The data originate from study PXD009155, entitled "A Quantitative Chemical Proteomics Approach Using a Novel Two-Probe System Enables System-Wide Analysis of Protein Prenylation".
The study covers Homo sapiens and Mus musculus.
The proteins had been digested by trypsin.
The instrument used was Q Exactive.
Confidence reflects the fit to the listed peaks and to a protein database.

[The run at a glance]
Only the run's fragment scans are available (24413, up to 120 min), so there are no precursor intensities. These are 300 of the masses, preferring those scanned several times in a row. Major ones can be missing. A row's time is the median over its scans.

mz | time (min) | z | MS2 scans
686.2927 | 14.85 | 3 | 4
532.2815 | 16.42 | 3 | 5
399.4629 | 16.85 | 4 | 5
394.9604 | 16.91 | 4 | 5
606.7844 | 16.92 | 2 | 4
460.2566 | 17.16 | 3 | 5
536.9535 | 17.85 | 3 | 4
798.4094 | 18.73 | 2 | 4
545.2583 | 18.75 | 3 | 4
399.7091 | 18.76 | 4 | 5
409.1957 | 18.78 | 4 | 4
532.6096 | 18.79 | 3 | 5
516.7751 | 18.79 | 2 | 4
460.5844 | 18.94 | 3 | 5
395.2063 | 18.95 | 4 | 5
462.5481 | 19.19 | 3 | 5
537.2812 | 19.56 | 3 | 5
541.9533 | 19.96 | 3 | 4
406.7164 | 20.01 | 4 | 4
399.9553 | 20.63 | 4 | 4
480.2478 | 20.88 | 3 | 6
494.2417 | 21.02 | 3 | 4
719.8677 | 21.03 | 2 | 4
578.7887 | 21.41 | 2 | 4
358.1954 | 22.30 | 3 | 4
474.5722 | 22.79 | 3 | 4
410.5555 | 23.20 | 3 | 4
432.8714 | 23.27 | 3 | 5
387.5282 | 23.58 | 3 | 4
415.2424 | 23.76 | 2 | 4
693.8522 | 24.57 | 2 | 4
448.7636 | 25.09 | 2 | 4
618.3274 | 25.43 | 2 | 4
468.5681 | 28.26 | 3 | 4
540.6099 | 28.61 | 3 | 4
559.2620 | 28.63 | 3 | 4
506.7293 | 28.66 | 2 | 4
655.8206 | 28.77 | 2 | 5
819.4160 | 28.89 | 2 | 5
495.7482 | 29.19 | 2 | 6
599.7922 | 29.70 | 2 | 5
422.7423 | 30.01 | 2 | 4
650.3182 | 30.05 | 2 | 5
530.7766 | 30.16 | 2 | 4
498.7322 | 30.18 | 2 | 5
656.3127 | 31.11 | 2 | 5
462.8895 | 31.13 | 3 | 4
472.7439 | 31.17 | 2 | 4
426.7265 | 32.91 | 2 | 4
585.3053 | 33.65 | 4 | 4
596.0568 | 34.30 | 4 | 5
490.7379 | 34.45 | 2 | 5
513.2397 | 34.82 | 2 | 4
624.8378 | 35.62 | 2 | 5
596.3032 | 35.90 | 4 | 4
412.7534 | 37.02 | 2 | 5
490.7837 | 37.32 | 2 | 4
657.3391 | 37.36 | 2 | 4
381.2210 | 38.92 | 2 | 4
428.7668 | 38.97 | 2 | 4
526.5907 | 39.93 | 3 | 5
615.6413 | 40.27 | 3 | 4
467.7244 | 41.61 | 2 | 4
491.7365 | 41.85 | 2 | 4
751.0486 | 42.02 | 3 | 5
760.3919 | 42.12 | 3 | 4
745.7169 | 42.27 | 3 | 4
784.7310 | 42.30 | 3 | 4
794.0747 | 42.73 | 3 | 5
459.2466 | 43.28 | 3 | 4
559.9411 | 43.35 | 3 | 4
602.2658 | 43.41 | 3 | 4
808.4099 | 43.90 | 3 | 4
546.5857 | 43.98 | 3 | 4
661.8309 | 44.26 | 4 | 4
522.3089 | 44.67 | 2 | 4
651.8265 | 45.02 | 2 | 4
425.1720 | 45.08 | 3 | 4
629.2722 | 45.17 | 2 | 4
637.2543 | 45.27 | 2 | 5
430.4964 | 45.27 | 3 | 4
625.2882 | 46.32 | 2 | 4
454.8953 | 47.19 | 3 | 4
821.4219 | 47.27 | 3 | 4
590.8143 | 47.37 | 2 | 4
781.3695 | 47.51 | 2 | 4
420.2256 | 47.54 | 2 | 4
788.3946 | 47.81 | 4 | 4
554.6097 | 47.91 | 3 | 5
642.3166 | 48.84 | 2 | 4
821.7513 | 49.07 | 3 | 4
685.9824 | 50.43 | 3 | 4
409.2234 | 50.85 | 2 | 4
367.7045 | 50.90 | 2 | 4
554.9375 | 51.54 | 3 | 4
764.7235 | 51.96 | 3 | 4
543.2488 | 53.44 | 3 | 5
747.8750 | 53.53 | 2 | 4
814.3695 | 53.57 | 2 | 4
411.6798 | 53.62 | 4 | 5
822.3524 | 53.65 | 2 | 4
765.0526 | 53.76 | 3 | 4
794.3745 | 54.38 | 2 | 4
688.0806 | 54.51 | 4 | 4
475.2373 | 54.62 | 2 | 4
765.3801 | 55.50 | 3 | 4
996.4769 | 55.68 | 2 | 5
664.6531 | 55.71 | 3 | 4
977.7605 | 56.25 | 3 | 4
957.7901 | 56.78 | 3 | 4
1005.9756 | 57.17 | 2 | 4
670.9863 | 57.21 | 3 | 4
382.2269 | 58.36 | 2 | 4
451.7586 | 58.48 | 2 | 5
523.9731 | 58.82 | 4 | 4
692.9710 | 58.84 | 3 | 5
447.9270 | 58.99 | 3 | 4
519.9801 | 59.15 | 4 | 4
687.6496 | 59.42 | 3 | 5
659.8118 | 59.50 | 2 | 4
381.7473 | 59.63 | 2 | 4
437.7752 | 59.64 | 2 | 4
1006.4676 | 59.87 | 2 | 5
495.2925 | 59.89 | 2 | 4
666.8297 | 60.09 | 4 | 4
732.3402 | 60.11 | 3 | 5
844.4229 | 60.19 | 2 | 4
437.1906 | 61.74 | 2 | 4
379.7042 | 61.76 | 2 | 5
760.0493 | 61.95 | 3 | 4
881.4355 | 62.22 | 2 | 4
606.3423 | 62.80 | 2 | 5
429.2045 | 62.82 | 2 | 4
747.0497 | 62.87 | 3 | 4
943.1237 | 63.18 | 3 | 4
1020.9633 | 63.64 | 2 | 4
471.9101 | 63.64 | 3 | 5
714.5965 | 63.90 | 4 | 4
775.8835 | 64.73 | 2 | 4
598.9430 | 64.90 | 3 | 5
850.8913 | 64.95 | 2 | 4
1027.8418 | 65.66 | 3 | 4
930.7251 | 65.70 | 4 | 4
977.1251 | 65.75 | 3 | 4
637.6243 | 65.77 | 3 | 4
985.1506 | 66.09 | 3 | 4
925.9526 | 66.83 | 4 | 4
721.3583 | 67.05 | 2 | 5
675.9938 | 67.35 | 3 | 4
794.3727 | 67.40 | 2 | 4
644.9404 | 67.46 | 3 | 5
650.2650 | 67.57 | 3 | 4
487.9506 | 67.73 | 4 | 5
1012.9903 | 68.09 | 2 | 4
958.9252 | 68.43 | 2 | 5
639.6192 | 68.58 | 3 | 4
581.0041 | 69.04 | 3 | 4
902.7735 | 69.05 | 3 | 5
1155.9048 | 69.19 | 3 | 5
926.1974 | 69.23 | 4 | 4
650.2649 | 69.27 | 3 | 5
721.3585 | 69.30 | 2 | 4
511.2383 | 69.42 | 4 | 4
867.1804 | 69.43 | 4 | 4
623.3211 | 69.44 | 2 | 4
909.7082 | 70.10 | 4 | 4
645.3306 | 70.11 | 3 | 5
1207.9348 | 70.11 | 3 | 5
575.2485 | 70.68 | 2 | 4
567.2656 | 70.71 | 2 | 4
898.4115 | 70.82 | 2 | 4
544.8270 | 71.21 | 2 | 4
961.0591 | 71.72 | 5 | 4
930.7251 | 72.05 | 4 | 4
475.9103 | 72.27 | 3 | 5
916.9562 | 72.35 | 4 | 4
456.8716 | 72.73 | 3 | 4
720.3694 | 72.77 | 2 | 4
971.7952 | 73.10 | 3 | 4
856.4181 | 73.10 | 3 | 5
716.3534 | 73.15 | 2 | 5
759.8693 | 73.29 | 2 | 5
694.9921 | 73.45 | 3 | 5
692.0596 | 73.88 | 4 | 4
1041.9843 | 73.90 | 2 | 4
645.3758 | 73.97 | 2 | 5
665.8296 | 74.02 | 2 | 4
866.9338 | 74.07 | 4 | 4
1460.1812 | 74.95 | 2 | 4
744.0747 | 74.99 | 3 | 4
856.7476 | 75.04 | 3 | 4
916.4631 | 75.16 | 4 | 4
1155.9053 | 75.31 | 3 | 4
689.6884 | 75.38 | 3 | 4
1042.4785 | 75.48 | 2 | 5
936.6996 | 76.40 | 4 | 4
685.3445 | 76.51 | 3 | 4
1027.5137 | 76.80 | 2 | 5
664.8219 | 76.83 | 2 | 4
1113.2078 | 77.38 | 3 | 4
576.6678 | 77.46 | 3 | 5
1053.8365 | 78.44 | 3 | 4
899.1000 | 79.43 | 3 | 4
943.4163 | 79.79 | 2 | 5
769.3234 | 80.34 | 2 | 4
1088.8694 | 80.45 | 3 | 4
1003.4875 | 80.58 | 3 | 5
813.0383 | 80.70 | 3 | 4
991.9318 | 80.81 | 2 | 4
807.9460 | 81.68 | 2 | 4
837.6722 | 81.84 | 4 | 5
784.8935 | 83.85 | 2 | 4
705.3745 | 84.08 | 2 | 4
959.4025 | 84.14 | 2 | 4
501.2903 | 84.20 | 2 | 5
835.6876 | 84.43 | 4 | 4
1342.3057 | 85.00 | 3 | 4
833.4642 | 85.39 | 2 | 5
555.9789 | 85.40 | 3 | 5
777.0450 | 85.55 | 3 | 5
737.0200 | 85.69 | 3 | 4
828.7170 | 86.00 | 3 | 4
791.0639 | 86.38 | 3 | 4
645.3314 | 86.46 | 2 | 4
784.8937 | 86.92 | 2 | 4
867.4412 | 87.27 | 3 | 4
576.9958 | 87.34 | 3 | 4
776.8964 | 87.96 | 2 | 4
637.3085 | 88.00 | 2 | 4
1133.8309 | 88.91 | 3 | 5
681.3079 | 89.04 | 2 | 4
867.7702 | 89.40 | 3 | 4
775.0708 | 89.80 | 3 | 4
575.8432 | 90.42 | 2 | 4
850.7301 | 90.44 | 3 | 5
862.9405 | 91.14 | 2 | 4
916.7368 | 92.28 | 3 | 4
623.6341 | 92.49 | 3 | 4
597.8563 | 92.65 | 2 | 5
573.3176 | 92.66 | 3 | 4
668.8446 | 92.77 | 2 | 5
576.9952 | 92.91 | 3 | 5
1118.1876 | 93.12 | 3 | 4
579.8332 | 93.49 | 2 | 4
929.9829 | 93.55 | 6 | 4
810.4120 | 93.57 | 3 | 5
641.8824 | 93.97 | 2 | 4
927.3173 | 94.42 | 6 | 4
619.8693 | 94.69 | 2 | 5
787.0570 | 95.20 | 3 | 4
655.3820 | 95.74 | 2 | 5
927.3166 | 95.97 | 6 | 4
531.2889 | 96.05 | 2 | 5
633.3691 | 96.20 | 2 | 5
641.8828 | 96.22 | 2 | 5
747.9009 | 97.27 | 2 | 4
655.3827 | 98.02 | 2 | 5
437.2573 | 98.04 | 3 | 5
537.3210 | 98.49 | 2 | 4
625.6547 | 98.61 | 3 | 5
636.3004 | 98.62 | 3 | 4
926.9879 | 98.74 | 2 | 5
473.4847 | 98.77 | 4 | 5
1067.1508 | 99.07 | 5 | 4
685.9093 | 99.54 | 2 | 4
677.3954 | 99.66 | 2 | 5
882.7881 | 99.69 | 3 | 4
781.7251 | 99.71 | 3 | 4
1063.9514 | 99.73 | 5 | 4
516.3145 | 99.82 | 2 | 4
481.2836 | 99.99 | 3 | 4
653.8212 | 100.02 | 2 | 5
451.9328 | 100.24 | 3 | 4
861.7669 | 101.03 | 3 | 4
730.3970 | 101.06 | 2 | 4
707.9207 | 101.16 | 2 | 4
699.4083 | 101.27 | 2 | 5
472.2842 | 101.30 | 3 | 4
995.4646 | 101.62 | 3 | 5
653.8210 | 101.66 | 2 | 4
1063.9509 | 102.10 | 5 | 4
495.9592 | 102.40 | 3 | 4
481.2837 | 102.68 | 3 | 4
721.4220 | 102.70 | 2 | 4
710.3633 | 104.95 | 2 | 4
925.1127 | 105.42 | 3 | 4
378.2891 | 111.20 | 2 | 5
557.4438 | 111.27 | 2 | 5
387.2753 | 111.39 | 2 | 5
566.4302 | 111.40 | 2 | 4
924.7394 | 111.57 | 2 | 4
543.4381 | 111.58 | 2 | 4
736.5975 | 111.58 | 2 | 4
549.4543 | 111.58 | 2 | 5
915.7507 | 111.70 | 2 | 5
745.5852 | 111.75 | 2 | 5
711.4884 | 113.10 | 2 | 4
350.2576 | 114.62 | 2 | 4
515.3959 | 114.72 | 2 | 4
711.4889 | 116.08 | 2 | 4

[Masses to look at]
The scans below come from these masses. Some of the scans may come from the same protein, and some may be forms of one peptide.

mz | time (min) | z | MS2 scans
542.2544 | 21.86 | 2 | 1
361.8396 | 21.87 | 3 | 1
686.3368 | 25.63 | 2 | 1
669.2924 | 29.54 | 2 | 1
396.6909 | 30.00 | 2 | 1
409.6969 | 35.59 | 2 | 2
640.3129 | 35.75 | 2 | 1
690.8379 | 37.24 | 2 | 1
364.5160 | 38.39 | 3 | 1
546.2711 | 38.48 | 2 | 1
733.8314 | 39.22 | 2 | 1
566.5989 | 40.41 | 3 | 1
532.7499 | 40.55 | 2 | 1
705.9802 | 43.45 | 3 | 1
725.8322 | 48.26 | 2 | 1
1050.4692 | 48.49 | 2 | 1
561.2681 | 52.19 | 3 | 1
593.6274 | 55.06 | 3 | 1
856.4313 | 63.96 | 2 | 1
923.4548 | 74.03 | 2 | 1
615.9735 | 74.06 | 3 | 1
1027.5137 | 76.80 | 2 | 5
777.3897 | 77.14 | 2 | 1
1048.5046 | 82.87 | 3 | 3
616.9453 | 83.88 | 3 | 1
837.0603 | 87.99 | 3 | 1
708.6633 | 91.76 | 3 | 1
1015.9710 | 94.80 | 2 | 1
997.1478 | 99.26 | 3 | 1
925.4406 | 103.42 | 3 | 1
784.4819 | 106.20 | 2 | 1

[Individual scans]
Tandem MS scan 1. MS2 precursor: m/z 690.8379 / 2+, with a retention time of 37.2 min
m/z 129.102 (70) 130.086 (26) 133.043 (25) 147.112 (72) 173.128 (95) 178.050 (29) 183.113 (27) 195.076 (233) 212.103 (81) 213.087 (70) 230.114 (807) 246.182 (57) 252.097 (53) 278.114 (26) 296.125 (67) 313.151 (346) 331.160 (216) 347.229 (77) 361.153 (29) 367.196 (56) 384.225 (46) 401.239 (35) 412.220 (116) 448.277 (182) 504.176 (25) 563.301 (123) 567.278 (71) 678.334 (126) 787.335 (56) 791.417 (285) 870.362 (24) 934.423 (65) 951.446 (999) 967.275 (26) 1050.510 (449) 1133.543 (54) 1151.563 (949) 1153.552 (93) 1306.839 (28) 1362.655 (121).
Peak identities: 129.10 y1-H2O, 130.09 y1-NH3, 133.04 immonium C(cam), 147.11 y1, 212.10 b2-H2O, 213.09 b2-NH3, 230.11 b2, 246.18 y2, 313.15 b3-H2O, 331.16 b3, 347.23 y3, 361.15 internal TVC(cam), 412.22 b4-H2O, 448.28 y4, 504.18 internal C(cam)LDD, 563.30 y5, 567.28 y10-H2O^2, 678.33 y6, 791.42 y7, 934.42 y8-NH3, 951.45 y8, 1050.51 y9, 1133.54 y10-H2O, 1151.56 y10
Shortlist:
1. TQTVC(cam)LDDTTVK	0.99
Source protein: Ras-related protein Rab-5C (RAB5C, P51148) (or a close relative)

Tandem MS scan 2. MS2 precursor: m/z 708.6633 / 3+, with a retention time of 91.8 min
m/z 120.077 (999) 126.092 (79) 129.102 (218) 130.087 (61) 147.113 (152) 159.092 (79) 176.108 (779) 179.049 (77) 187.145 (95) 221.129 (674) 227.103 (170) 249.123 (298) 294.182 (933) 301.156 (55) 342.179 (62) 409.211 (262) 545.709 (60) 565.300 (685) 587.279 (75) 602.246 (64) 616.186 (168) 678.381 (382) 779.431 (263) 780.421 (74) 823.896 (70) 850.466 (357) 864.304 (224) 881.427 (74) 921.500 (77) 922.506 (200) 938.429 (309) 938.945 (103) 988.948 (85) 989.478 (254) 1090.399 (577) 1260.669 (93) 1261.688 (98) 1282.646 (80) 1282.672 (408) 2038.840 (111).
Peak identities: 129.10 y1-H2O, 130.09 y1-NH3, 147.11 y1, 221.13 a2, 227.10 internal PE, 249.12 b2, 294.18 y2, 409.21 y3, 565.30 y5, 678.38 y6, 779.43 y7, 850.47 y8, 864.30 b7, 921.50 y9, 938.43 y17^2, 988.95 y18^2, 1090.40 b9, 1260.67 y12
Shortlist:
1. FTDDTFDPELAATIGVDFK with a sodium ion in place of a proton (+21.982 Da) (unlocalised)	0.90
Source protein: Ras-related protein Rab-18 (RAB18, Q9NP72)

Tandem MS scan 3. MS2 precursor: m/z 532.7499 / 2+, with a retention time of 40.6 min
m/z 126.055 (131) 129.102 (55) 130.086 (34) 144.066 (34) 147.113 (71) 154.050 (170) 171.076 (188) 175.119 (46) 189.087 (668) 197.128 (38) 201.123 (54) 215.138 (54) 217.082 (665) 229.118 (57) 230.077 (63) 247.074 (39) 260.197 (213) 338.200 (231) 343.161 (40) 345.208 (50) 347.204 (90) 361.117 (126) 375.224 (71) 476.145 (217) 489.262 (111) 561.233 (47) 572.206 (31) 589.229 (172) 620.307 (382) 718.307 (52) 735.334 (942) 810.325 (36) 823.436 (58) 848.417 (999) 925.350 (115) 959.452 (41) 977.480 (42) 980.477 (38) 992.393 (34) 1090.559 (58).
Peak identities: 129.10 y1-H2O, 130.09 y1-NH3, 147.11 y1, 189.09 a2, 201.12 internal ID-CO, 217.08 b2, 229.12 internal ID, 230.08 internal ND, 247.07 internal DM, 260.20 y2, 343.16 internal NDI, 361.12 internal DMN, 375.22 y3, 476.15 internal DMND, 489.26 y4, 620.31 y5, 718.31 y6-NH3, 735.33 y6, 848.42 y7, 959.45 y8-H2O
Shortlist:
1. SEIDMNDIK	0.99
Source protein: Annexin A1 (ANXA1, P04083)

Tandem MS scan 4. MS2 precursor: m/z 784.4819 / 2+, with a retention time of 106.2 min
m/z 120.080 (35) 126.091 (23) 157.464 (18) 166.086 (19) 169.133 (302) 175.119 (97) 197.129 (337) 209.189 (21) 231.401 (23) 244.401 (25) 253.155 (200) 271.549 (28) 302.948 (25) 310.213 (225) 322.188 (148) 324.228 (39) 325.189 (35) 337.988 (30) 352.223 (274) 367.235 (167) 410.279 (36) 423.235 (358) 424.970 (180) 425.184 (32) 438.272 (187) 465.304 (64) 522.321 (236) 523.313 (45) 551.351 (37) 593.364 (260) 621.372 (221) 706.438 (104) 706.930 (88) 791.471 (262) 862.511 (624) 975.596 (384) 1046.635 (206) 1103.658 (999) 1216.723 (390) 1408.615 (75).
Peak identities: 120.08 immonium F, 175.12 y1, 324.23 b3, 593.36 b6, 862.51 y8, 975.60 y9, 1046.64 y10
Shortlist:
1. LLPPTALVGLITFGR	0.85
Source protein: Protein transport protein Sec23A (SEC23A, Q15436)

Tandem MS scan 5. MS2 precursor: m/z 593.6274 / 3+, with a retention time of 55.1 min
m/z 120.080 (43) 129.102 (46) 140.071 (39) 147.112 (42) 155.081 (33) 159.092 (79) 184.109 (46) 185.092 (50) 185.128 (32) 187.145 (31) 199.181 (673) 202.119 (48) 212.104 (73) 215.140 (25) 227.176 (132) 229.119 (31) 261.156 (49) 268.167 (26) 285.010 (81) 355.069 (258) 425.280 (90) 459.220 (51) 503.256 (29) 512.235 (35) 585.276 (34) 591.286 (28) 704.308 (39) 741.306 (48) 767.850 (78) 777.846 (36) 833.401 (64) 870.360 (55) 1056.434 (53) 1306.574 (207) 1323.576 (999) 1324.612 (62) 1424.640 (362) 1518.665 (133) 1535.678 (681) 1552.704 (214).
Peak identities: 129.10 y1-H2O, 147.11 y1, 155.08 internal PG, 159.09 immonium W, 199.18 a2, 227.18 b2, 261.16 y2, 268.17 internal PGL, 503.26 y4, 704.31 y12-NH3^2, 741.31 y6, 767.85 y13-H2O^2, 833.40 y14^2, 870.36 y7, 1056.43 y8, 1306.57 y11-NH3, 1323.58 y11, 1424.64 y12, 1535.68 y13-NH3, 1552.70 y13
Shortlist:
1. IIQTPGLWESENQNK + a sodium ion in place of a proton (+21.982 Da) (site open)	0.90
Source protein: Ras-related protein Rab-18 (RAB18, Q9NP72)

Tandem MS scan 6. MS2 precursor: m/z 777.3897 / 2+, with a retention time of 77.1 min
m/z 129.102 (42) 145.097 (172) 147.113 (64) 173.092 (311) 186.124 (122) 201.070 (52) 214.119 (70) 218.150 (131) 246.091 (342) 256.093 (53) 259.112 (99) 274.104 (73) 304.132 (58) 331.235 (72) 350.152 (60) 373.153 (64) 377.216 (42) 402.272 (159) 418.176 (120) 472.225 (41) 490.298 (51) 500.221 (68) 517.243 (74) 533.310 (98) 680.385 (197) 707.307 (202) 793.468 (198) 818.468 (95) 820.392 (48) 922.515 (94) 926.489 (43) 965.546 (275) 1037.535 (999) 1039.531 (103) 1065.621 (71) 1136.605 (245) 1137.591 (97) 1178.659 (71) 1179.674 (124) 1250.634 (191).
Peak identities: 129.10 y1-H2O, 145.10 a2, 147.11 y1, 173.09 b2, 186.12 internal NV-CO, 214.12 internal NV, 218.15 y2, 246.09 internal MN, 304.13 b3, 331.24 y3, 350.15 internal FMA, 402.27 y4, 418.18 b4, 500.22 b5-NH3, 517.24 b5, 533.31 y5, 680.39 y6, 793.47 y7, 922.52 y8, 1037.54 y9, 1136.61 y10, 1250.63 y11
Shortlist:
1. TAMNVN(deam)EIFMAIAK	0.99
Source protein: Ras-related protein Rab-5C (RAB5C, P51148)

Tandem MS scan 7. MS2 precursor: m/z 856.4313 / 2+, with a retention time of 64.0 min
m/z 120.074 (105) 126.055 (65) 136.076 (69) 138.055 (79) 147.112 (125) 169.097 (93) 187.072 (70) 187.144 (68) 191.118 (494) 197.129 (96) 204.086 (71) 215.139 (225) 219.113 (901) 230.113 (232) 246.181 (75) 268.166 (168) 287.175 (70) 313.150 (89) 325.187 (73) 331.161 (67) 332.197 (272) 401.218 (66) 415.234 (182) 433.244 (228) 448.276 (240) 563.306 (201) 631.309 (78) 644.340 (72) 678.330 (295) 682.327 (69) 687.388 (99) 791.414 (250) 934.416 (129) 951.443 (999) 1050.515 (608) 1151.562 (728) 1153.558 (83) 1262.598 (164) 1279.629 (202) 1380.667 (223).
Against scan 1, this peptide measures about 331.19 Da heavier. The peaks in common include scan 1's y2, y4, y5, y6, y7, y8, y9 and y10.
Peak identities: 147.11 y1, 187.14 internal LT-CO, 191.12 a2, 197.13 internal LT-H2O, 215.14 internal LT, 219.11 b2, 230.11 internal TQ, 246.18 y2, 313.15 internal TQT-H2O, 331.16 internal TQT, 332.20 b3, 415.23 b4-H2O, 433.24 b4, 448.28 y4, 563.31 y5, 631.31 y11-H2O^2, 644.34 b6-H2O, 678.33 y6, 682.33 y12-NH3^2, 791.41 y7, 934.42 y8-NH3, 951.44 y8, 1050.52 y9, 1151.56 y10, 1262.60 y11-NH3, 1279.63 y11, 1380.67 y12
Shortlist:
1. AFLTQTVC(cam)LDDTTVK	0.99
Source protein: Ras-related protein Rab-5C (RAB5C, P51148) (or a close relative)

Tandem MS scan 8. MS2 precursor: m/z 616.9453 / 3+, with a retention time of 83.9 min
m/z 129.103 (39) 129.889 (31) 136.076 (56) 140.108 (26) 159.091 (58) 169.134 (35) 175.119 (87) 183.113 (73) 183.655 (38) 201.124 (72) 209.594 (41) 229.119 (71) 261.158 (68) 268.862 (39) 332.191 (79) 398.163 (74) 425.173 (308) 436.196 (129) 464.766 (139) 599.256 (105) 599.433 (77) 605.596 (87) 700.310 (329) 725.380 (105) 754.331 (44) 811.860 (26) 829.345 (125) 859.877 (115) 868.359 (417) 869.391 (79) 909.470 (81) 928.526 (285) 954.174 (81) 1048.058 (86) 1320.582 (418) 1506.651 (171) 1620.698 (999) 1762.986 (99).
Peak identities: 136.08 immonium Y, 159.09 immonium W, 175.12 y1, 201.12 a2, 209.59 y3-H2O^2, 229.12 b2, 436.20 y3, 599.26 y4, 700.31 y5, 829.35 y6, 868.36 y13^2, 1320.58 y10, 1506.65 y11, 1620.70 y12
Shortlist:
1. LDNWLNELETYC(cam)TR, carrying a sodium ion in place of a proton (+21.982 Da) at an undetermined site	0.90
Source protein: Ras-related protein Rab-18 (RAB18, Q9NP72)

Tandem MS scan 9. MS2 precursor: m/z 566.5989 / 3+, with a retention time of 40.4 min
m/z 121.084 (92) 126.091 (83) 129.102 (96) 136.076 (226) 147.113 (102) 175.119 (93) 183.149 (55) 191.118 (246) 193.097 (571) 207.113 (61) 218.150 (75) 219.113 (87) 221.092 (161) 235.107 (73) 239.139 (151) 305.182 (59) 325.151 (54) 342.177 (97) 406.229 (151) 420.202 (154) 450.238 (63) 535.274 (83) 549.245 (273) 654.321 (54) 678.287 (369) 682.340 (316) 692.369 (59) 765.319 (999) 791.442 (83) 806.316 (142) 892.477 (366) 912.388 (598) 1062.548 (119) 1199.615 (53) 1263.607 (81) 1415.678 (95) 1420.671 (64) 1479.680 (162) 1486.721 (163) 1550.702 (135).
Peak identities: 129.10 y1-H2O, 147.11 y1, 191.12 a2, 218.15 y2, 219.11 b2, 305.18 y3, 406.23 y4, 535.27 y5, 682.34 y6, 806.32 b7, 892.48 y8, 1062.55 y10-CH4SO, 1263.61 y11, 1415.68 y13-CH4SO, 1479.68 y13, 1486.72 y14-CH4SO, 1550.70 y14
Shortlist:
1. FADTHSM(ox)PLFETSAK	0.99
Source protein: Ras-related protein Rab-33B (RAB33B, Q9H082)

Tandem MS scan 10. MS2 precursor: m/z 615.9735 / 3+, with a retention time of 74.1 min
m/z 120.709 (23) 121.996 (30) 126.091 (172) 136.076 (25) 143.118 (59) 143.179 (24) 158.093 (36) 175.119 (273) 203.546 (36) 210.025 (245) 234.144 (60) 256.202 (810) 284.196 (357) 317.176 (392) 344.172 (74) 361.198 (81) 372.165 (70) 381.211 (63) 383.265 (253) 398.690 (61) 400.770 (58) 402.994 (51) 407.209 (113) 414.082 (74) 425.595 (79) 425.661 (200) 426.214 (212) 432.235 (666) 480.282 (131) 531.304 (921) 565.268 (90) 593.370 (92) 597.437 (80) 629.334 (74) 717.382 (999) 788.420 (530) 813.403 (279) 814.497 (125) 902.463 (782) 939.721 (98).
Peak identities: 126.09 immonium K(ac)-NH3, 143.12 a1, 158.09 y1-NH3, 175.12 y1, 256.20 a2, 284.20 b2, 344.17 y2-NH3, 361.20 y2, 372.17 internal NAW, 383.27 b3, 407.21 b8^2, 432.24 y3, 531.30 y4, 565.27 b11^2, 717.38 y5, 788.42 y6, 813.40 b8, 902.46 y7
Shortlist:
1. K(ac)IVSDGNGMNAWVAWR	0.90
Source protein: Lysozyme C (LYZ, P00698, Gallus gallus), a common contaminant

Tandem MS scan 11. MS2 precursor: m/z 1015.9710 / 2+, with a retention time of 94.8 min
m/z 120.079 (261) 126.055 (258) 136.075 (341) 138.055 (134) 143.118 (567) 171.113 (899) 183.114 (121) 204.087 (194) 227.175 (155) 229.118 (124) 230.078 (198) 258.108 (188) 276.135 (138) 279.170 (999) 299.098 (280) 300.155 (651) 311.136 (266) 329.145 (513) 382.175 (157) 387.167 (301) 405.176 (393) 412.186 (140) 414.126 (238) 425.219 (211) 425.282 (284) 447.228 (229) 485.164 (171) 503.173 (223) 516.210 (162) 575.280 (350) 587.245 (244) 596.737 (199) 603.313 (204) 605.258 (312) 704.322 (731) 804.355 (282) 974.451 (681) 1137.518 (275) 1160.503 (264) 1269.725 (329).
Peak identities: 120.08 immonium F, 136.08 immonium Y, 143.12 a2, 171.11 b2, 227.18 internal LL, 229.12 internal VE, 230.08 internal DN, 258.11 internal QE, 276.14 internal FQ, 279.17 y2, 300.16 b3, 311.14 internal QEA-H2O, 329.15 internal QEA, 387.17 internal EFQ-H2O, 405.18 internal EFQ, 447.23 b4, 575.28 b5, 704.32 b6, 974.45 b9, 1137.52 b10
Shortlist:
1. AVEFQEAQAYADDNSLLF	0.90
Source protein: Ras-related protein Rab-5C (RAB5C, P51148)

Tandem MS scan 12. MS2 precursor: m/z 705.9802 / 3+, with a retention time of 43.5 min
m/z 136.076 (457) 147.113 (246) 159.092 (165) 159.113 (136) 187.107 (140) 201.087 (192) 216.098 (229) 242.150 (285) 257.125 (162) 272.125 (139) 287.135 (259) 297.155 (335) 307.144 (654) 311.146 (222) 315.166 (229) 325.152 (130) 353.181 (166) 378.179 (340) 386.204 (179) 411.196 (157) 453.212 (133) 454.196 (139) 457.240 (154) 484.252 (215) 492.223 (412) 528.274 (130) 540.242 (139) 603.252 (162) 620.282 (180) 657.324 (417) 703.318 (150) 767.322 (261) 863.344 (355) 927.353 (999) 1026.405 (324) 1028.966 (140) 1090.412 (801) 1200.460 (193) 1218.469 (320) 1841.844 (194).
Peak identities: 136.08 immonium Y, 147.11 y1, 159.11 a2, 187.11 b2, 201.09 internal AE, 216.10 internal SQ, 242.15 internal LQ, 257.13 internal QQ, 272.13 internal AAE, 287.14 internal SQA, 297.16 b3-H2O, 307.14 y2, 315.17 b3, 378.18 y3, 386.20 b4, 457.24 b5, 492.22 y4, 528.27 b6, 603.25 y5-NH3, 620.28 y5, 657.32 b7, 703.32 y6-CH4SO, 767.32 y6, 863.34 y7-CH4SO, 927.35 y7, 1090.41 y8, 1218.47 y9
Shortlist:
1. VSQAAAELQQYC(cam)M(ox)QNAC(cam)K	0.99
Source protein: Guanine nucleotide-binding protein G(I)/G(S)/G(O) subunit gamma-10 (GNG10, P50151)

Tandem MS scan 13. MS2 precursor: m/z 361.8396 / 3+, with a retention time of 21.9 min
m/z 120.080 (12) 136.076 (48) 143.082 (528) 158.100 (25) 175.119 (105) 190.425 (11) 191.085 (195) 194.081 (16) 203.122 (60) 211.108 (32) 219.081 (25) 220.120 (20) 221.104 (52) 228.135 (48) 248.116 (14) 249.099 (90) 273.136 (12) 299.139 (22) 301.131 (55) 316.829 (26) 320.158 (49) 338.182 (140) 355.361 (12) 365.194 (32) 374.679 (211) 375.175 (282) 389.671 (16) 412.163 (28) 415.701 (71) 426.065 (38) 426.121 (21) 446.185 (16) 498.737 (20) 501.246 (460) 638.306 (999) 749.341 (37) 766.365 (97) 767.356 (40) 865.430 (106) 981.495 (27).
Peak identities: 136.08 immonium Y, 175.12 y1, 191.09 a2, 219.08 b2, 228.14 internal VQ, 273.14 internal HY-CO, 301.13 internal HY, 338.18 y2, 365.19 internal VQH, 375.18 y5-NH3^2, 498.74 y7^2, 501.25 y3, 638.31 y4, 749.34 y5-NH3, 766.37 y5, 865.43 y6
Shortlist:
1. SMVQHYYR	0.99
Source protein: Ras-related protein Rab-33B (RAB33B, Q9H082)

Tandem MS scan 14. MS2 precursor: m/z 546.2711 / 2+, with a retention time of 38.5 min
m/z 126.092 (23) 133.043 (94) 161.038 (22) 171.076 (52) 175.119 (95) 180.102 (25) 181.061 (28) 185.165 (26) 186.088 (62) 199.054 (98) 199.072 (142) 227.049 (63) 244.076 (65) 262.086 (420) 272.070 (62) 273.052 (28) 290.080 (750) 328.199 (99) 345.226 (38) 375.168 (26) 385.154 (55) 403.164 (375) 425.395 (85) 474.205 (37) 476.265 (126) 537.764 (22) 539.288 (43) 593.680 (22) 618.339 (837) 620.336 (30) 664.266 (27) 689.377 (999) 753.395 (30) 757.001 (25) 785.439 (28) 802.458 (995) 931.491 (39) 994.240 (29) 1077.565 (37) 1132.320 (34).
Peak identities: 126.09 immonium K(ac)-NH3, 133.04 a1, 175.12 y1, 262.09 a2, 272.07 b2-H2O, 290.08 b2, 328.20 y2-NH3, 345.23 y2, 375.17 a3, 385.15 b3-H2O, 403.16 b3, 474.21 b4, 476.27 y3, 537.76 p-NH3^2, 618.34 y5, 689.38 y6, 785.44 y7-NH3, 802.46 y7, 931.49 y8
Shortlist:
1. C(cam)ELAAAMK(ac)R	0.90
Source protein: Lysozyme C (LYZ, P00698, Gallus gallus), a common contaminant

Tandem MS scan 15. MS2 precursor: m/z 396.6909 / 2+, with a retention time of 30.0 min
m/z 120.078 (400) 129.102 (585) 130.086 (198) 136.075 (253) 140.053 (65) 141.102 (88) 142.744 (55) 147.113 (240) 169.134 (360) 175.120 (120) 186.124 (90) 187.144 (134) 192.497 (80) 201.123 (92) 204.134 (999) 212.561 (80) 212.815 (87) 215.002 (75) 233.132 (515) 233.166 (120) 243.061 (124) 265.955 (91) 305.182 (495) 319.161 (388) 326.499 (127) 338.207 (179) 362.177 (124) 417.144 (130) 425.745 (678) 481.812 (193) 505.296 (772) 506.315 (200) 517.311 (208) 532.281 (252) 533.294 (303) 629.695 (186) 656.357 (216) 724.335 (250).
Peak identities: 129.10 y1-H2O, 130.09 y1-NH3, 147.11 y1, 186.12 y2-H2O, 204.13 y2, 319.16 y3
Shortlist:
1. KSEEDGK	0.90
Source protein: 55 kDa erythrocyte membrane protein (MPP1, Q00013)

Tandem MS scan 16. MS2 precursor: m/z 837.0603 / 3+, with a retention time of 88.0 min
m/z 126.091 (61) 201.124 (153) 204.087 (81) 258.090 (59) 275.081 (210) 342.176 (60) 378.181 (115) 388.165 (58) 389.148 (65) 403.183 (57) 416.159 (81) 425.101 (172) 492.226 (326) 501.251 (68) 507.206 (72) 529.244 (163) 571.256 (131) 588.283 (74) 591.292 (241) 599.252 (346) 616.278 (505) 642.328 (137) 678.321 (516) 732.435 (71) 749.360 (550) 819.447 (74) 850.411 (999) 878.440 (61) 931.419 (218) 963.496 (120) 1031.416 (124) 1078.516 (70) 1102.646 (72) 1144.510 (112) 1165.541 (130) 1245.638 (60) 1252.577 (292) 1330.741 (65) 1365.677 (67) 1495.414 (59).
Peak identities: 201.12 a2, 258.09 internal PC(cam), 275.08 internal C(cam)N, 378.18 y3, 388.17 internal LC(cam)N, 389.15 b3, 403.18 internal LSSD, 416.16 internal PC(cam)SA, 492.23 y4, 501.25 internal LC(cam)NI, 529.24 internal PC(cam)SAL, 588.28 a5, 591.29 y5, 599.25 b5-NH3, 616.28 b5, 642.33 internal PC(cam)SALL, 678.32 y6, 749.36 y7, 850.41 y8, 963.50 y9, 1031.42 b9, 1078.52 y10, 1144.51 b10, 1165.54 y11, 1252.58 y12, 1365.68 y13
Shortlist:
1. N(deam)LC(cam)NIPC(cam)SALLSSDITASVNC(cam)AK	0.65
2. NLC(cam)N(deam)IPC(cam)SALLSSDITASVNC(cam)AK	0.30
Localization is not certain.
Source protein: Lysozyme C (LYZ, P00698, Gallus gallus), a common contaminant

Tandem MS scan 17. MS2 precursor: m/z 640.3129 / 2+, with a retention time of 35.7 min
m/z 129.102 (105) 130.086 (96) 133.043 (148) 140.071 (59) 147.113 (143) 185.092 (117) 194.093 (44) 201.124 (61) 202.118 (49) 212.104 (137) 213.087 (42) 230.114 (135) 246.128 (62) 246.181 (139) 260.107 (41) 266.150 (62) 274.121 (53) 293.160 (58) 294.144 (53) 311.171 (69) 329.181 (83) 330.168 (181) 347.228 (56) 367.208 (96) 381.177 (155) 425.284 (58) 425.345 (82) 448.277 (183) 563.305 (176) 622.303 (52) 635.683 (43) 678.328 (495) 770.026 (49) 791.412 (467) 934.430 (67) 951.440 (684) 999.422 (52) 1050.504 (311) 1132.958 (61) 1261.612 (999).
Compared with scan 1, this peptide measures about 101.05 Da lighter. Shared peaks include scan 1's y2, y3, y4, y5, y6, y7, y8 and y9. Shifted by that mass: that scan's b3 to 230.11 (b2 here).
Peak identities: 129.10 y1-H2O, 130.09 y1-NH3, 133.04 immonium C(cam), 147.11 y1, 201.12 internal TV, 202.12 a2, 212.10 b2-H2O, 213.09 b2-NH3, 230.11 b2, 246.13 internal C(cam)L-CO, 246.18 y2, 260.11 internal VC(cam), 274.12 internal C(cam)L, 311.17 b3-H2O, 329.18 b3, 347.23 y3, 448.28 y4, 563.31 y5, 678.33 y6, 791.41 y7, 934.43 y8-NH3, 951.44 y8, 1050.50 y9
Shortlist:
1. QTVC(cam)LDDTTVK	0.99
Source protein: Ras-related protein Rab-5C (RAB5C, P51148) (or a close relative)

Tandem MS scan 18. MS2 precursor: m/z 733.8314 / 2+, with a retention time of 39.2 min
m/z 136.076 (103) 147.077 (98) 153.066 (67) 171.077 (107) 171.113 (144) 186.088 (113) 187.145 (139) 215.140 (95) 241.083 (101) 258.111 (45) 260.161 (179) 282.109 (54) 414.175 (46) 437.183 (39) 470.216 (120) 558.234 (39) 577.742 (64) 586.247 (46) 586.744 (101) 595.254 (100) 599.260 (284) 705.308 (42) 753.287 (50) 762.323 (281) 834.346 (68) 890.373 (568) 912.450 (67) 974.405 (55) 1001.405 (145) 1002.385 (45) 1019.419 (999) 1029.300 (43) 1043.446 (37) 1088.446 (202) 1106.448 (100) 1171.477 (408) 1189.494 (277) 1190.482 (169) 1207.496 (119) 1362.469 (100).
Peak identities: 136.08 immonium Y, 147.08 y2, 171.11 internal IG, 186.09 b2, 187.15 internal TI-CO, 215.14 internal TI, 258.11 internal QE, 260.16 y3, 414.18 internal FHE, 437.18 b7-NH3^2, 470.22 b4, 558.23 internal HEYQ, 595.25 b10-H2O^2, 599.26 b5, 705.31 y12^2, 762.32 b6, 890.37 b7, 1001.41 b8-H2O, 1002.39 b8-NH3, 1019.42 b8, 1088.45 b9-H2O, 1106.45 b9, 1189.49 b10-H2O, 1190.48 b10-NH3, 1207.50 b10
Shortlist:
1. GQFHEYQESTIGA	0.99
Source protein: Ras-related protein Rab-5C (RAB5C, P51148) (or a close relative)

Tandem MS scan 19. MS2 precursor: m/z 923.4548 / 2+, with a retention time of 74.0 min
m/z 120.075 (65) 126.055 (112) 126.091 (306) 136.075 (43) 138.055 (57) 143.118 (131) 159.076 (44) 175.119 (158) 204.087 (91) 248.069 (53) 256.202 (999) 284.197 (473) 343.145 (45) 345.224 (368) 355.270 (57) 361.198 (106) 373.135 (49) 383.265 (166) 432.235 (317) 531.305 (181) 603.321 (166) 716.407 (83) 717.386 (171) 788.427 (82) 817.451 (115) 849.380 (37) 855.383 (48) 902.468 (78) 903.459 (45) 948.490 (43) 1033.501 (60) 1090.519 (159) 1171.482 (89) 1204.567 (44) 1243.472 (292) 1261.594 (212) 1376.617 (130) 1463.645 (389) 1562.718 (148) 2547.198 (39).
The same neutral mass as scan 10, at another charge and at about the same time. The peaks in common include that scan's b3, y1, y2, y3, y4, y5, y6 and y7.
Peak identities: 126.09 immonium K(ac)-NH3, 143.12 a1, 175.12 y1, 256.20 a2, 284.20 b2, 355.27 a3, 361.20 y2, 383.27 b3, 432.24 y3, 531.31 y4, 717.39 y5, 788.43 y6, 902.47 y7, 1033.50 y8, 1090.52 y9, 1204.57 y10, 1261.59 y11, 1376.62 y12, 1463.65 y13, 1562.72 y14
Shortlist:
1. K(ac)IVSDGNGMNAWVAWR	0.90
Source protein: Lysozyme C (LYZ, P00698, Gallus gallus), a common contaminant

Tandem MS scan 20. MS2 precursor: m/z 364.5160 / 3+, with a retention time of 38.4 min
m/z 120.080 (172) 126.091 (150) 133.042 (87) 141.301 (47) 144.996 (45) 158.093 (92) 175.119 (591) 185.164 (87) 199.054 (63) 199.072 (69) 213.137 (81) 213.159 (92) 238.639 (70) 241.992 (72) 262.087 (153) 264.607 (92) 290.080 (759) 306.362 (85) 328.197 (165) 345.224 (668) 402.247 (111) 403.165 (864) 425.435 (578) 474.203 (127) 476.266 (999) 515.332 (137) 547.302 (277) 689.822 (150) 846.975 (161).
Same neutral mass as scan 14, at another charge and at about the same time. Shared peaks include scan 14's b2, b3, b4, y1, y2 and y3.
Peak identities: 126.09 immonium K(ac)-NH3, 133.04 a1, 158.09 y1-NH3, 175.12 y1, 238.64 y3^2, 262.09 a2, 290.08 b2, 328.20 y2-NH3, 345.22 y2, 403.17 b3, 474.20 b4, 476.27 y3, 547.30 y4
Shortlist:
1. C(cam)ELAAAMK(ac)R	0.90
Source protein: Lysozyme C (LYZ, P00698, Gallus gallus), a common contaminant

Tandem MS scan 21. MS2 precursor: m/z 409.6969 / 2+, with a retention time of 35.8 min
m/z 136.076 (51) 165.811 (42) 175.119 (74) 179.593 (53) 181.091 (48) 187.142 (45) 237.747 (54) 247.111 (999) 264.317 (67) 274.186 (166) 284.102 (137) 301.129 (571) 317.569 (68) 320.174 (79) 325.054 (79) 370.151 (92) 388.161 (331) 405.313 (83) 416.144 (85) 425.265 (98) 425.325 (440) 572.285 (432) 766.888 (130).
Peak identities: 136.08 immonium Y, 247.11 y2, 301.13 b2, 370.15 b3-H2O, 388.16 b3, 572.29 b5
Shortlist:
1. YHSLAPM	0.80
Source protein: Ras-related protein Rab-5C (RAB5C, P51148) (or a close relative), if the peptide is right

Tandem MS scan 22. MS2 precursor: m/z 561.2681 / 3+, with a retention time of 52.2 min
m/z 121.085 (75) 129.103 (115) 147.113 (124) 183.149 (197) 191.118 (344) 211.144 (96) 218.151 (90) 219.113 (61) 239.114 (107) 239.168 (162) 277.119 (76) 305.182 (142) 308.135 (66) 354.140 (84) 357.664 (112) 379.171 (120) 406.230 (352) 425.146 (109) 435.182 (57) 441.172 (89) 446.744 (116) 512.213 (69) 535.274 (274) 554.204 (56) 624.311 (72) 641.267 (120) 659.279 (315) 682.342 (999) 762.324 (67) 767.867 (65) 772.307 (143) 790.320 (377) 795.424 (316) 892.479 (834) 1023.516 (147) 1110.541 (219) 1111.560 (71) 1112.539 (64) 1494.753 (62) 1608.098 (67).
Relative to scan 9, this peptide measures about 15.99 Da lighter. The peaks in common include scan 9's b2, y1, y2, y3, y4, y5, y6 and y8. Moved by the same mass: scan 9's b7 to 790.32.
Peak identities: 129.10 y1-H2O, 147.11 y1, 183.15 internal PL-CO, 191.12 a2, 211.14 internal PL, 218.15 y2, 219.11 b2, 239.11 internal TH, 277.12 internal FE, 305.18 y3, 354.14 internal DTH, 406.23 y4, 441.17 internal DTHS, 446.74 y8^2, 535.27 y5, 624.31 y11^2, 641.27 b6-H2O, 659.28 b6, 682.34 y6, 762.32 a7, 767.87 y14^2, 772.31 b7-H2O, 790.32 b7, 795.42 y7, 892.48 y8, 1023.52 y9, 1110.54 y10
Shortlist:
1. FADTHSMPLFETSAK	0.99
Source protein: Ras-related protein Rab-33B (RAB33B, Q9H082)

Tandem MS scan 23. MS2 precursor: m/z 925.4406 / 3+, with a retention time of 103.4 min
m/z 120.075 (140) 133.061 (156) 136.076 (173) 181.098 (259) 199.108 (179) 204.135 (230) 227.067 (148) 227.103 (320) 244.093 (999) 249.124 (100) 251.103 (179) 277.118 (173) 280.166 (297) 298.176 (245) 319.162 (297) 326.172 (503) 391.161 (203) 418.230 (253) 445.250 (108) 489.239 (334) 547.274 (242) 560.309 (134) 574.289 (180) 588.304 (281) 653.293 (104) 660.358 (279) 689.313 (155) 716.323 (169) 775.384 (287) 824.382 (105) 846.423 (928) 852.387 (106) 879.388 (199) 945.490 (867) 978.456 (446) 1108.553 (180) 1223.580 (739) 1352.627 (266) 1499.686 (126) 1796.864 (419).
Peak identities: 136.08 immonium Y, 181.10 internal PT-H2O, 199.11 internal PT, 204.14 y2, 227.07 b2-NH3, 227.10 internal PE, 244.09 b2, 249.12 internal FE-CO, 277.12 internal FE, 280.17 internal VPT-H2O, 298.18 internal VPT, 319.16 y3, 326.17 internal PEV, 391.16 b3, 418.23 y4, 547.27 y5, 574.29 internal PTVFE, 588.30 internal PEVYV, 660.36 y6, 716.32 b6, 775.38 y7, 846.42 y8, 879.39 b7, 945.49 y9, 978.46 b8, 1108.55 y10
Shortlist:
1. DQFPEVYVPTVFENYVADIEVDGK via the M+1 peak	0.90
Source protein: Transforming protein RhoA (RHOA, P61586)

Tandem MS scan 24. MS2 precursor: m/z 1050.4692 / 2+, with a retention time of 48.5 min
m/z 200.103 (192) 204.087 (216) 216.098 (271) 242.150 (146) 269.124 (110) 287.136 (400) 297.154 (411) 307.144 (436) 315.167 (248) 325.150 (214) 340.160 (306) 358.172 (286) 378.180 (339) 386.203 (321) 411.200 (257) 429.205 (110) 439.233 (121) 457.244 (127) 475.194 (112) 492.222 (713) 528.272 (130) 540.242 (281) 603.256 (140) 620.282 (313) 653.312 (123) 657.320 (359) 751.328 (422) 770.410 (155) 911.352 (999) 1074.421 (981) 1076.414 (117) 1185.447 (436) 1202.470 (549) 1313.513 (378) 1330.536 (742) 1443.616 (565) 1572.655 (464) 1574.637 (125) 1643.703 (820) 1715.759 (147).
Against scan 12, the neutral mass is about 15.99 Da lighter. Shared peaks include scan 12's b4, b5, b6, b7, y2, y3, y4 and y5. Moved by the same mass: that scan's y6 to 751.33, y7 to 911.35, y8 to 1074.42, y9 to 1202.47.
Peak identities: 200.10 internal QA, 216.10 internal SQ, 242.15 internal LQ, 269.12 internal SQA-H2O, 287.14 internal SQA, 297.15 b3-H2O, 307.14 y2, 315.17 b3, 358.17 internal SQAA, 378.18 y3, 386.20 b4, 439.23 b5-H2O, 457.24 b5, 475.19 y4-NH3, 492.22 y4, 528.27 b6, 603.26 y5-NH3, 620.28 y5, 657.32 b7, 751.33 y6, 770.41 b8, 911.35 y7, 1074.42 y8, 1185.45 y9-NH3, 1202.47 y9, 1313.51 y10-NH3, 1330.54 y10, 1443.62 y11, 1572.66 y12, 1643.70 y13
Shortlist:
1. VSQAAAELQQYC(cam)MQNAC(cam)K	0.99
Source protein: Guanine nucleotide-binding protein G(I)/G(S)/G(O) subunit gamma-10 (GNG10, P50151)

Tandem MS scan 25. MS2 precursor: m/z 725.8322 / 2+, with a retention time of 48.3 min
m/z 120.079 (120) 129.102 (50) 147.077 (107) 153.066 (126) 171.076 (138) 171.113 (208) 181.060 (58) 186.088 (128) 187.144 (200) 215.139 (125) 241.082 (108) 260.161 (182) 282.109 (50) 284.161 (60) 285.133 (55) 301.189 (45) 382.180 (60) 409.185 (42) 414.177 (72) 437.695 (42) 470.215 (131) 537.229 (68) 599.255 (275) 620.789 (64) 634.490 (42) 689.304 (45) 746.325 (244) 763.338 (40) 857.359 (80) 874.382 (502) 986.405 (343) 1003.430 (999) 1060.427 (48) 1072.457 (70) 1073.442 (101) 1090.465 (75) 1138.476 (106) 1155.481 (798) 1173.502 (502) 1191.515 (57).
Peak identities: 120.08 immonium F, 147.08 y2, 171.11 internal IG, 186.09 b2, 187.14 internal TI-CO, 215.14 internal TI, 260.16 y3, 285.13 internal FH, 414.18 internal FHE, 437.70 b7^2, 470.22 b4, 599.26 b5, 746.33 b6, 857.36 b7-NH3, 874.38 b7, 986.41 b8-NH3, 1003.43 b8, 1072.46 b9-H2O, 1073.44 b9-NH3, 1090.47 b9, 1173.50 b10-H2O, 1191.52 b10
Shortlist:
1. GQFHEFQESTIGA	0.99
Source protein: Ras-related protein Rab-5A (RAB5A, P20339)

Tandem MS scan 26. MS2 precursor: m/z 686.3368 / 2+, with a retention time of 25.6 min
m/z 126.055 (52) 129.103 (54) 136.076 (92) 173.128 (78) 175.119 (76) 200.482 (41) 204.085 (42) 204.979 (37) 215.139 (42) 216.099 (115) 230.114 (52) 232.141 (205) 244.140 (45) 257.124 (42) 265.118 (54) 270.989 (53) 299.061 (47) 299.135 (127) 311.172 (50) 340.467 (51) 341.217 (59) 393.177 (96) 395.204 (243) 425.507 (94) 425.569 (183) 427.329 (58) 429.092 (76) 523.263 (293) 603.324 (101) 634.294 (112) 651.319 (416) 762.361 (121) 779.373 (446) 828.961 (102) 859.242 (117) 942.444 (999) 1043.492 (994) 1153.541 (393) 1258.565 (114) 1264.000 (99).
Peak identities: 136.08 immonium Y, 173.13 a2, 175.12 y1, 216.10 internal SQ, 230.11 internal QT, 232.14 y2, 257.12 internal QQ, 265.12 internal TY, 311.17 b3-H2O, 393.18 internal QTY, 395.20 y3, 523.26 y4, 634.29 y5-NH3, 651.32 y5, 762.36 y6-NH3, 942.44 y7, 1043.49 y8, 1153.54 y9-H2O
Shortlist:
1. ISQTYQQQYGR	0.99
Source protein: Annexin A4 (ANXA4, P09525)

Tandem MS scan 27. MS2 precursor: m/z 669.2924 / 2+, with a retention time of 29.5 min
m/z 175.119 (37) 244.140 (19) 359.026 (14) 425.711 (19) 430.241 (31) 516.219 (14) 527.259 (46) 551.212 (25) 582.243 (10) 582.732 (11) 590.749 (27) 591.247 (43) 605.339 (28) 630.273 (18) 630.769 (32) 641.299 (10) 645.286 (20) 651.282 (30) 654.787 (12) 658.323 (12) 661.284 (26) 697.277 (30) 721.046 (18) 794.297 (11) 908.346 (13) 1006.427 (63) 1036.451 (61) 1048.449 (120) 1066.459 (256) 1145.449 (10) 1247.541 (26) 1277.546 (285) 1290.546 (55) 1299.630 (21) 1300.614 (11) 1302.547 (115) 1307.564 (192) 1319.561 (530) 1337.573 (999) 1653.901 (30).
Peak identities: 175.12 y1, 244.14 y2-H2O, 430.24 y4, 527.26 y5-NH3, 582.24 y10-H2O^2, 582.73 y10-NH3^2, 591.25 y10^2, 641.30 y6-NH3, 658.32 y6, 794.30 b7, 908.35 b8, 1048.45 y9-H2O, 1066.46 y9, 1145.45 b11-H2O, 1337.57 p
Shortlist:
1. GVDLQENNPASR + a calcium ion in place of two protons (+37.947 Da) (site open)	0.90
Source protein: Ras-related protein Rab-5C (RAB5C, P51148)

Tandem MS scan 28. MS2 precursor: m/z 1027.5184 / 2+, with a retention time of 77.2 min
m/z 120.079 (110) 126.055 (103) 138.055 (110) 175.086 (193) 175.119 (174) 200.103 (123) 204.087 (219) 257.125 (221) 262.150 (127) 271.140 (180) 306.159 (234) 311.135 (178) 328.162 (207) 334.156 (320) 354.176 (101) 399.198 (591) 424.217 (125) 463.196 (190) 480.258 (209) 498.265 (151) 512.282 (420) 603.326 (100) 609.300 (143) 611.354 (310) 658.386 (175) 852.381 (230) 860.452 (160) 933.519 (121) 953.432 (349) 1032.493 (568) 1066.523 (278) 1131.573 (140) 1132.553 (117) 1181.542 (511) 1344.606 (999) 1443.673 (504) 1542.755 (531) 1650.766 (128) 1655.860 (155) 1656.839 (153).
Peak identities: 120.08 immonium F, 175.12 y1, 200.10 internal AQ, 257.13 b3, 271.14 internal AQA, 311.14 b4-NH3, 328.16 b4, 399.20 b5, 480.26 y4, 512.28 b6, 609.30 y5, 611.35 b7, 852.38 y7, 953.43 y8, 1066.52 y9, 1181.54 y10, 1344.61 y11, 1443.67 y12, 1542.76 y13
Shortlist:
1. GAQAAIVVYDITNEESFAR	0.90
Source protein: Ras-related protein Rab-5A (RAB5A, P20339)

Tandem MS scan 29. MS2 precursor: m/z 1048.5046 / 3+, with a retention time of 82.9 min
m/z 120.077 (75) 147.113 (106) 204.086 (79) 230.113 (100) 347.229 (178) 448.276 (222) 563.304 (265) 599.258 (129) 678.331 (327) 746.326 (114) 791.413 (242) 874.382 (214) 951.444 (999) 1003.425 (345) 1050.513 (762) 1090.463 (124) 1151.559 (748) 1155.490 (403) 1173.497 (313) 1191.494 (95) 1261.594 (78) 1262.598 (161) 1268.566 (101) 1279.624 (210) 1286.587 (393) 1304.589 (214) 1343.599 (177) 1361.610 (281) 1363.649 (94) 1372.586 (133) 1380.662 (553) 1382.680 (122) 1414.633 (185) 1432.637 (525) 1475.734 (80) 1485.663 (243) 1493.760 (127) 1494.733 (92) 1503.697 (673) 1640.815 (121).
Compared with scan 7, the neutral mass is about 1431.64 Da heavier. The peaks in common include scan 7's y5, y6, y7, y8, y9, y10, y11 and y12.
Peak identities: 147.11 y1, 230.11 internal TQ, 347.23 y3, 448.28 y4, 563.30 y5, 599.26 b5, 678.33 y6, 746.33 b6, 791.41 y7, 874.38 b7, 951.44 y8, 1003.43 b8, 1050.51 y9, 1090.46 b9, 1151.56 y10, 1173.50 b10-H2O, 1191.49 b10, 1262.60 y11-NH3, 1279.62 y11, 1286.59 b11-H2O, 1304.59 b11, 1343.60 b12-H2O, 1361.61 b12, 1363.65 y12-NH3, 1380.66 y12, 1414.63 b13-H2O, 1432.64 b13, 1475.73 y13-H2O, 1485.66 b14-H2O, 1493.76 y13, 1503.70 b14, 1640.82 y14
Shortlist:
1. GQFHEFQESTIGAAFLTQTVC(cam)LDDTTVK	0.99
Source protein: Ras-related protein Rab-5A (RAB5A, P20339)

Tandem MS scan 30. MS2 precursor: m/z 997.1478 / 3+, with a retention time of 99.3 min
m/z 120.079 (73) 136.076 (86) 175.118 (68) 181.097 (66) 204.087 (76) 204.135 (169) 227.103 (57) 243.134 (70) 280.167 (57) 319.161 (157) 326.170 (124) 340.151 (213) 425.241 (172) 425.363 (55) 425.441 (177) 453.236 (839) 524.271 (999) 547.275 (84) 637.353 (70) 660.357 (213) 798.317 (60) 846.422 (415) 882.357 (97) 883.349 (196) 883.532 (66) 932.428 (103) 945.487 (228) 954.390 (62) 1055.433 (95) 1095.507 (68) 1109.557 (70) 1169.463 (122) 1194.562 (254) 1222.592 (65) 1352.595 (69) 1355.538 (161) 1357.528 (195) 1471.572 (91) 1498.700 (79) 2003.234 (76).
Peak identities: 120.08 immonium F, 136.08 immonium Y, 204.14 y2, 319.16 y3, 326.17 internal PEV, 547.28 y5, 660.36 y6, 846.42 y8, 932.43 b8, 945.49 y9, 1095.51 b9, 1194.56 b10, 1222.59 y11, 1498.70 y13
Shortlist:
1. SKDEFPEVYVPTVFENYVADIEVDGK	0.90
Source protein: Rho-related GTP-binding protein RhoB (RHOB, P62745)

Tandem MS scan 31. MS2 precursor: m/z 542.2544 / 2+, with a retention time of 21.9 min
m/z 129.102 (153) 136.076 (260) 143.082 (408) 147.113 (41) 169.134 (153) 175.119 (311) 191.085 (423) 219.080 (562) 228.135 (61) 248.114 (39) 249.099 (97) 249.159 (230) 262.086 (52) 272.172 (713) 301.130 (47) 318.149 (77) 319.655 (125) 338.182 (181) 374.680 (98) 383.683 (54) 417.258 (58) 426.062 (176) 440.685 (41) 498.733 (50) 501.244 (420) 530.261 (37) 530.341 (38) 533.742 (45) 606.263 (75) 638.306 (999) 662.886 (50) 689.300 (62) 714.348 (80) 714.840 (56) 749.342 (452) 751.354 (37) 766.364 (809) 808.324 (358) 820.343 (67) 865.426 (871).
Same neutral mass as scan 13, at another charge and at about the same time. Shared peaks include that scan's b2, y1, y2, y3, y4, y5, y6 and y7^2.
Peak identities: 136.08 immonium Y, 175.12 y1, 191.09 a2, 219.08 b2, 228.14 internal VQ, 301.13 internal HY, 318.15 b3, 319.66 y4^2, 338.18 y2, 383.68 y5^2, 498.73 y7^2, 501.24 y3, 533.74 p-NH3^2, 638.31 y4, 749.34 y5-NH3, 766.36 y5, 865.43 y6
Shortlist:
1. SMVQHYYR	0.99
Source protein: Ras-related protein Rab-33B (RAB33B, Q9H082)

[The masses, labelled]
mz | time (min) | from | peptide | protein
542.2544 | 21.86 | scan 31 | SMVQHYYR | RAB33B
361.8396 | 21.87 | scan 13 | SMVQHYYR | RAB33B
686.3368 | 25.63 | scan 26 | ISQTYQQQYGR | ANXA4
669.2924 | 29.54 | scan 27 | GVDLQENNPASR and a calcium ion in place of two protons (+37.947 Da), position not fixed by the fragments | RAB5C
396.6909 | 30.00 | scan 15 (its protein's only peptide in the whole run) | KSEEDGK | MPP1 (rests on one peptide)
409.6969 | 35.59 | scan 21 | YHSLAPM (uncertain) | RAB5C (or a close relative), if the peptide is right
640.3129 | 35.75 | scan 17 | QTVC(cam)LDDTTVK | RAB5C (or a close relative)
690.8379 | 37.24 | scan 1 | TQTVC(cam)LDDTTVK | RAB5C (or a close relative)
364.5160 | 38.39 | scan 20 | C(cam)ELAAAMK(ac)R | LYZ of Gallus gallus, a contaminant
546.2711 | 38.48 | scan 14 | C(cam)ELAAAMK(ac)R | LYZ of Gallus gallus, a contaminant
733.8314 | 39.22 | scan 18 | GQFHEYQESTIGA | RAB5C (or a close relative)
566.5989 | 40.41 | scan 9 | FADTHSM(ox)PLFETSAK | RAB33B
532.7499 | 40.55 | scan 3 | SEIDMNDIK | ANXA1
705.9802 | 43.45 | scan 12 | VSQAAAELQQYC(cam)M(ox)QNAC(cam)K | GNG10
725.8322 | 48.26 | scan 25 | GQFHEFQESTIGA | RAB5A
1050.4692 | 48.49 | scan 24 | VSQAAAELQQYC(cam)MQNAC(cam)K | GNG10
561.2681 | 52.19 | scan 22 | FADTHSMPLFETSAK | RAB33B
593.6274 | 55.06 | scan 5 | IIQTPGLWESENQNK plus a sodium ion in place of a proton (+21.982 Da), site not determined | RAB18
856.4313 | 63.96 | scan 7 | AFLTQTVC(cam)LDDTTVK | RAB5C (or a close relative)
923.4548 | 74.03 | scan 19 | K(ac)IVSDGNGMNAWVAWR | LYZ of Gallus gallus, a contaminant
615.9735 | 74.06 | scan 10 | K(ac)IVSDGNGMNAWVAWR | LYZ of Gallus gallus, a contaminant
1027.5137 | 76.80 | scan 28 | GAQAAIVVYDITNEESFAR | RAB5A
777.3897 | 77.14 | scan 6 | TAMNVN(deam)EIFMAIAK | RAB5C
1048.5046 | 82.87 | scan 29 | GQFHEFQESTIGAAFLTQTVC(cam)LDDTTVK | RAB5A
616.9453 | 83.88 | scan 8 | LDNWLNELETYC(cam)TR + a sodium ion in place of a proton (+21.982 Da) (site open) | RAB18
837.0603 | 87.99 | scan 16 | N(deam)LC(cam)NIPC(cam)SALLSSDITASVNC(cam)AK (site uncertain) | LYZ of Gallus gallus, a contaminant
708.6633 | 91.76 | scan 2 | FTDDTFDPELAATIGVDFK, carrying a sodium ion in place of a proton (+21.982 Da) at an undetermined site | RAB18
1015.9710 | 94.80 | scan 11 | AVEFQEAQAYADDNSLLF | RAB5C
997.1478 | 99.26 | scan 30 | SKDEFPEVYVPTVFENYVADIEVDGK | RHOB
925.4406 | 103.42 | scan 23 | DQFPEVYVPTVFENYVADIEVDGK via the M+1 peak | RHOA
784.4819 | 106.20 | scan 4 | LLPPTALVGLITFGR | SEC23A

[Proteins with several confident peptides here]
- Scans 1, 6, 7, 11, 17, 18 and 27: 7 peptides of Ras-related protein Rab-5C (RAB5C, P51148). These scans cover residues 44-71, 143-160, 167-180 and 199-210 of its 216 residues. 4 of the peptides could also come from a close relative. Scan 21 may belong here too.
- Scans 2, 5 and 8: 3 peptides of Ras-related protein Rab-18 (RAB18, Q9NP72). These scans cover residues 28-46, 99-112 and 169-183 of its 206 residues.
- Scans 9, 13, 22 and 31: 2 peptides of Ras-related protein Rab-33B (RAB33B, Q9H082). These scans cover residues 98-105 and 166-180 of its 229 residues.
- Scans 10, 14, 16, 19 and 20: 3 peptides of Lysozyme C (LYZ, P00698, Gallus gallus), a common contaminant. These scans cover residues 24-32 and 92-130 of its 147 residues.
- Scans 25, 28 and 29: 3 peptides of Ras-related protein Rab-5A (RAB5A, P20339). These scans cover residues 43-70 and 92-110 of its 215 residues.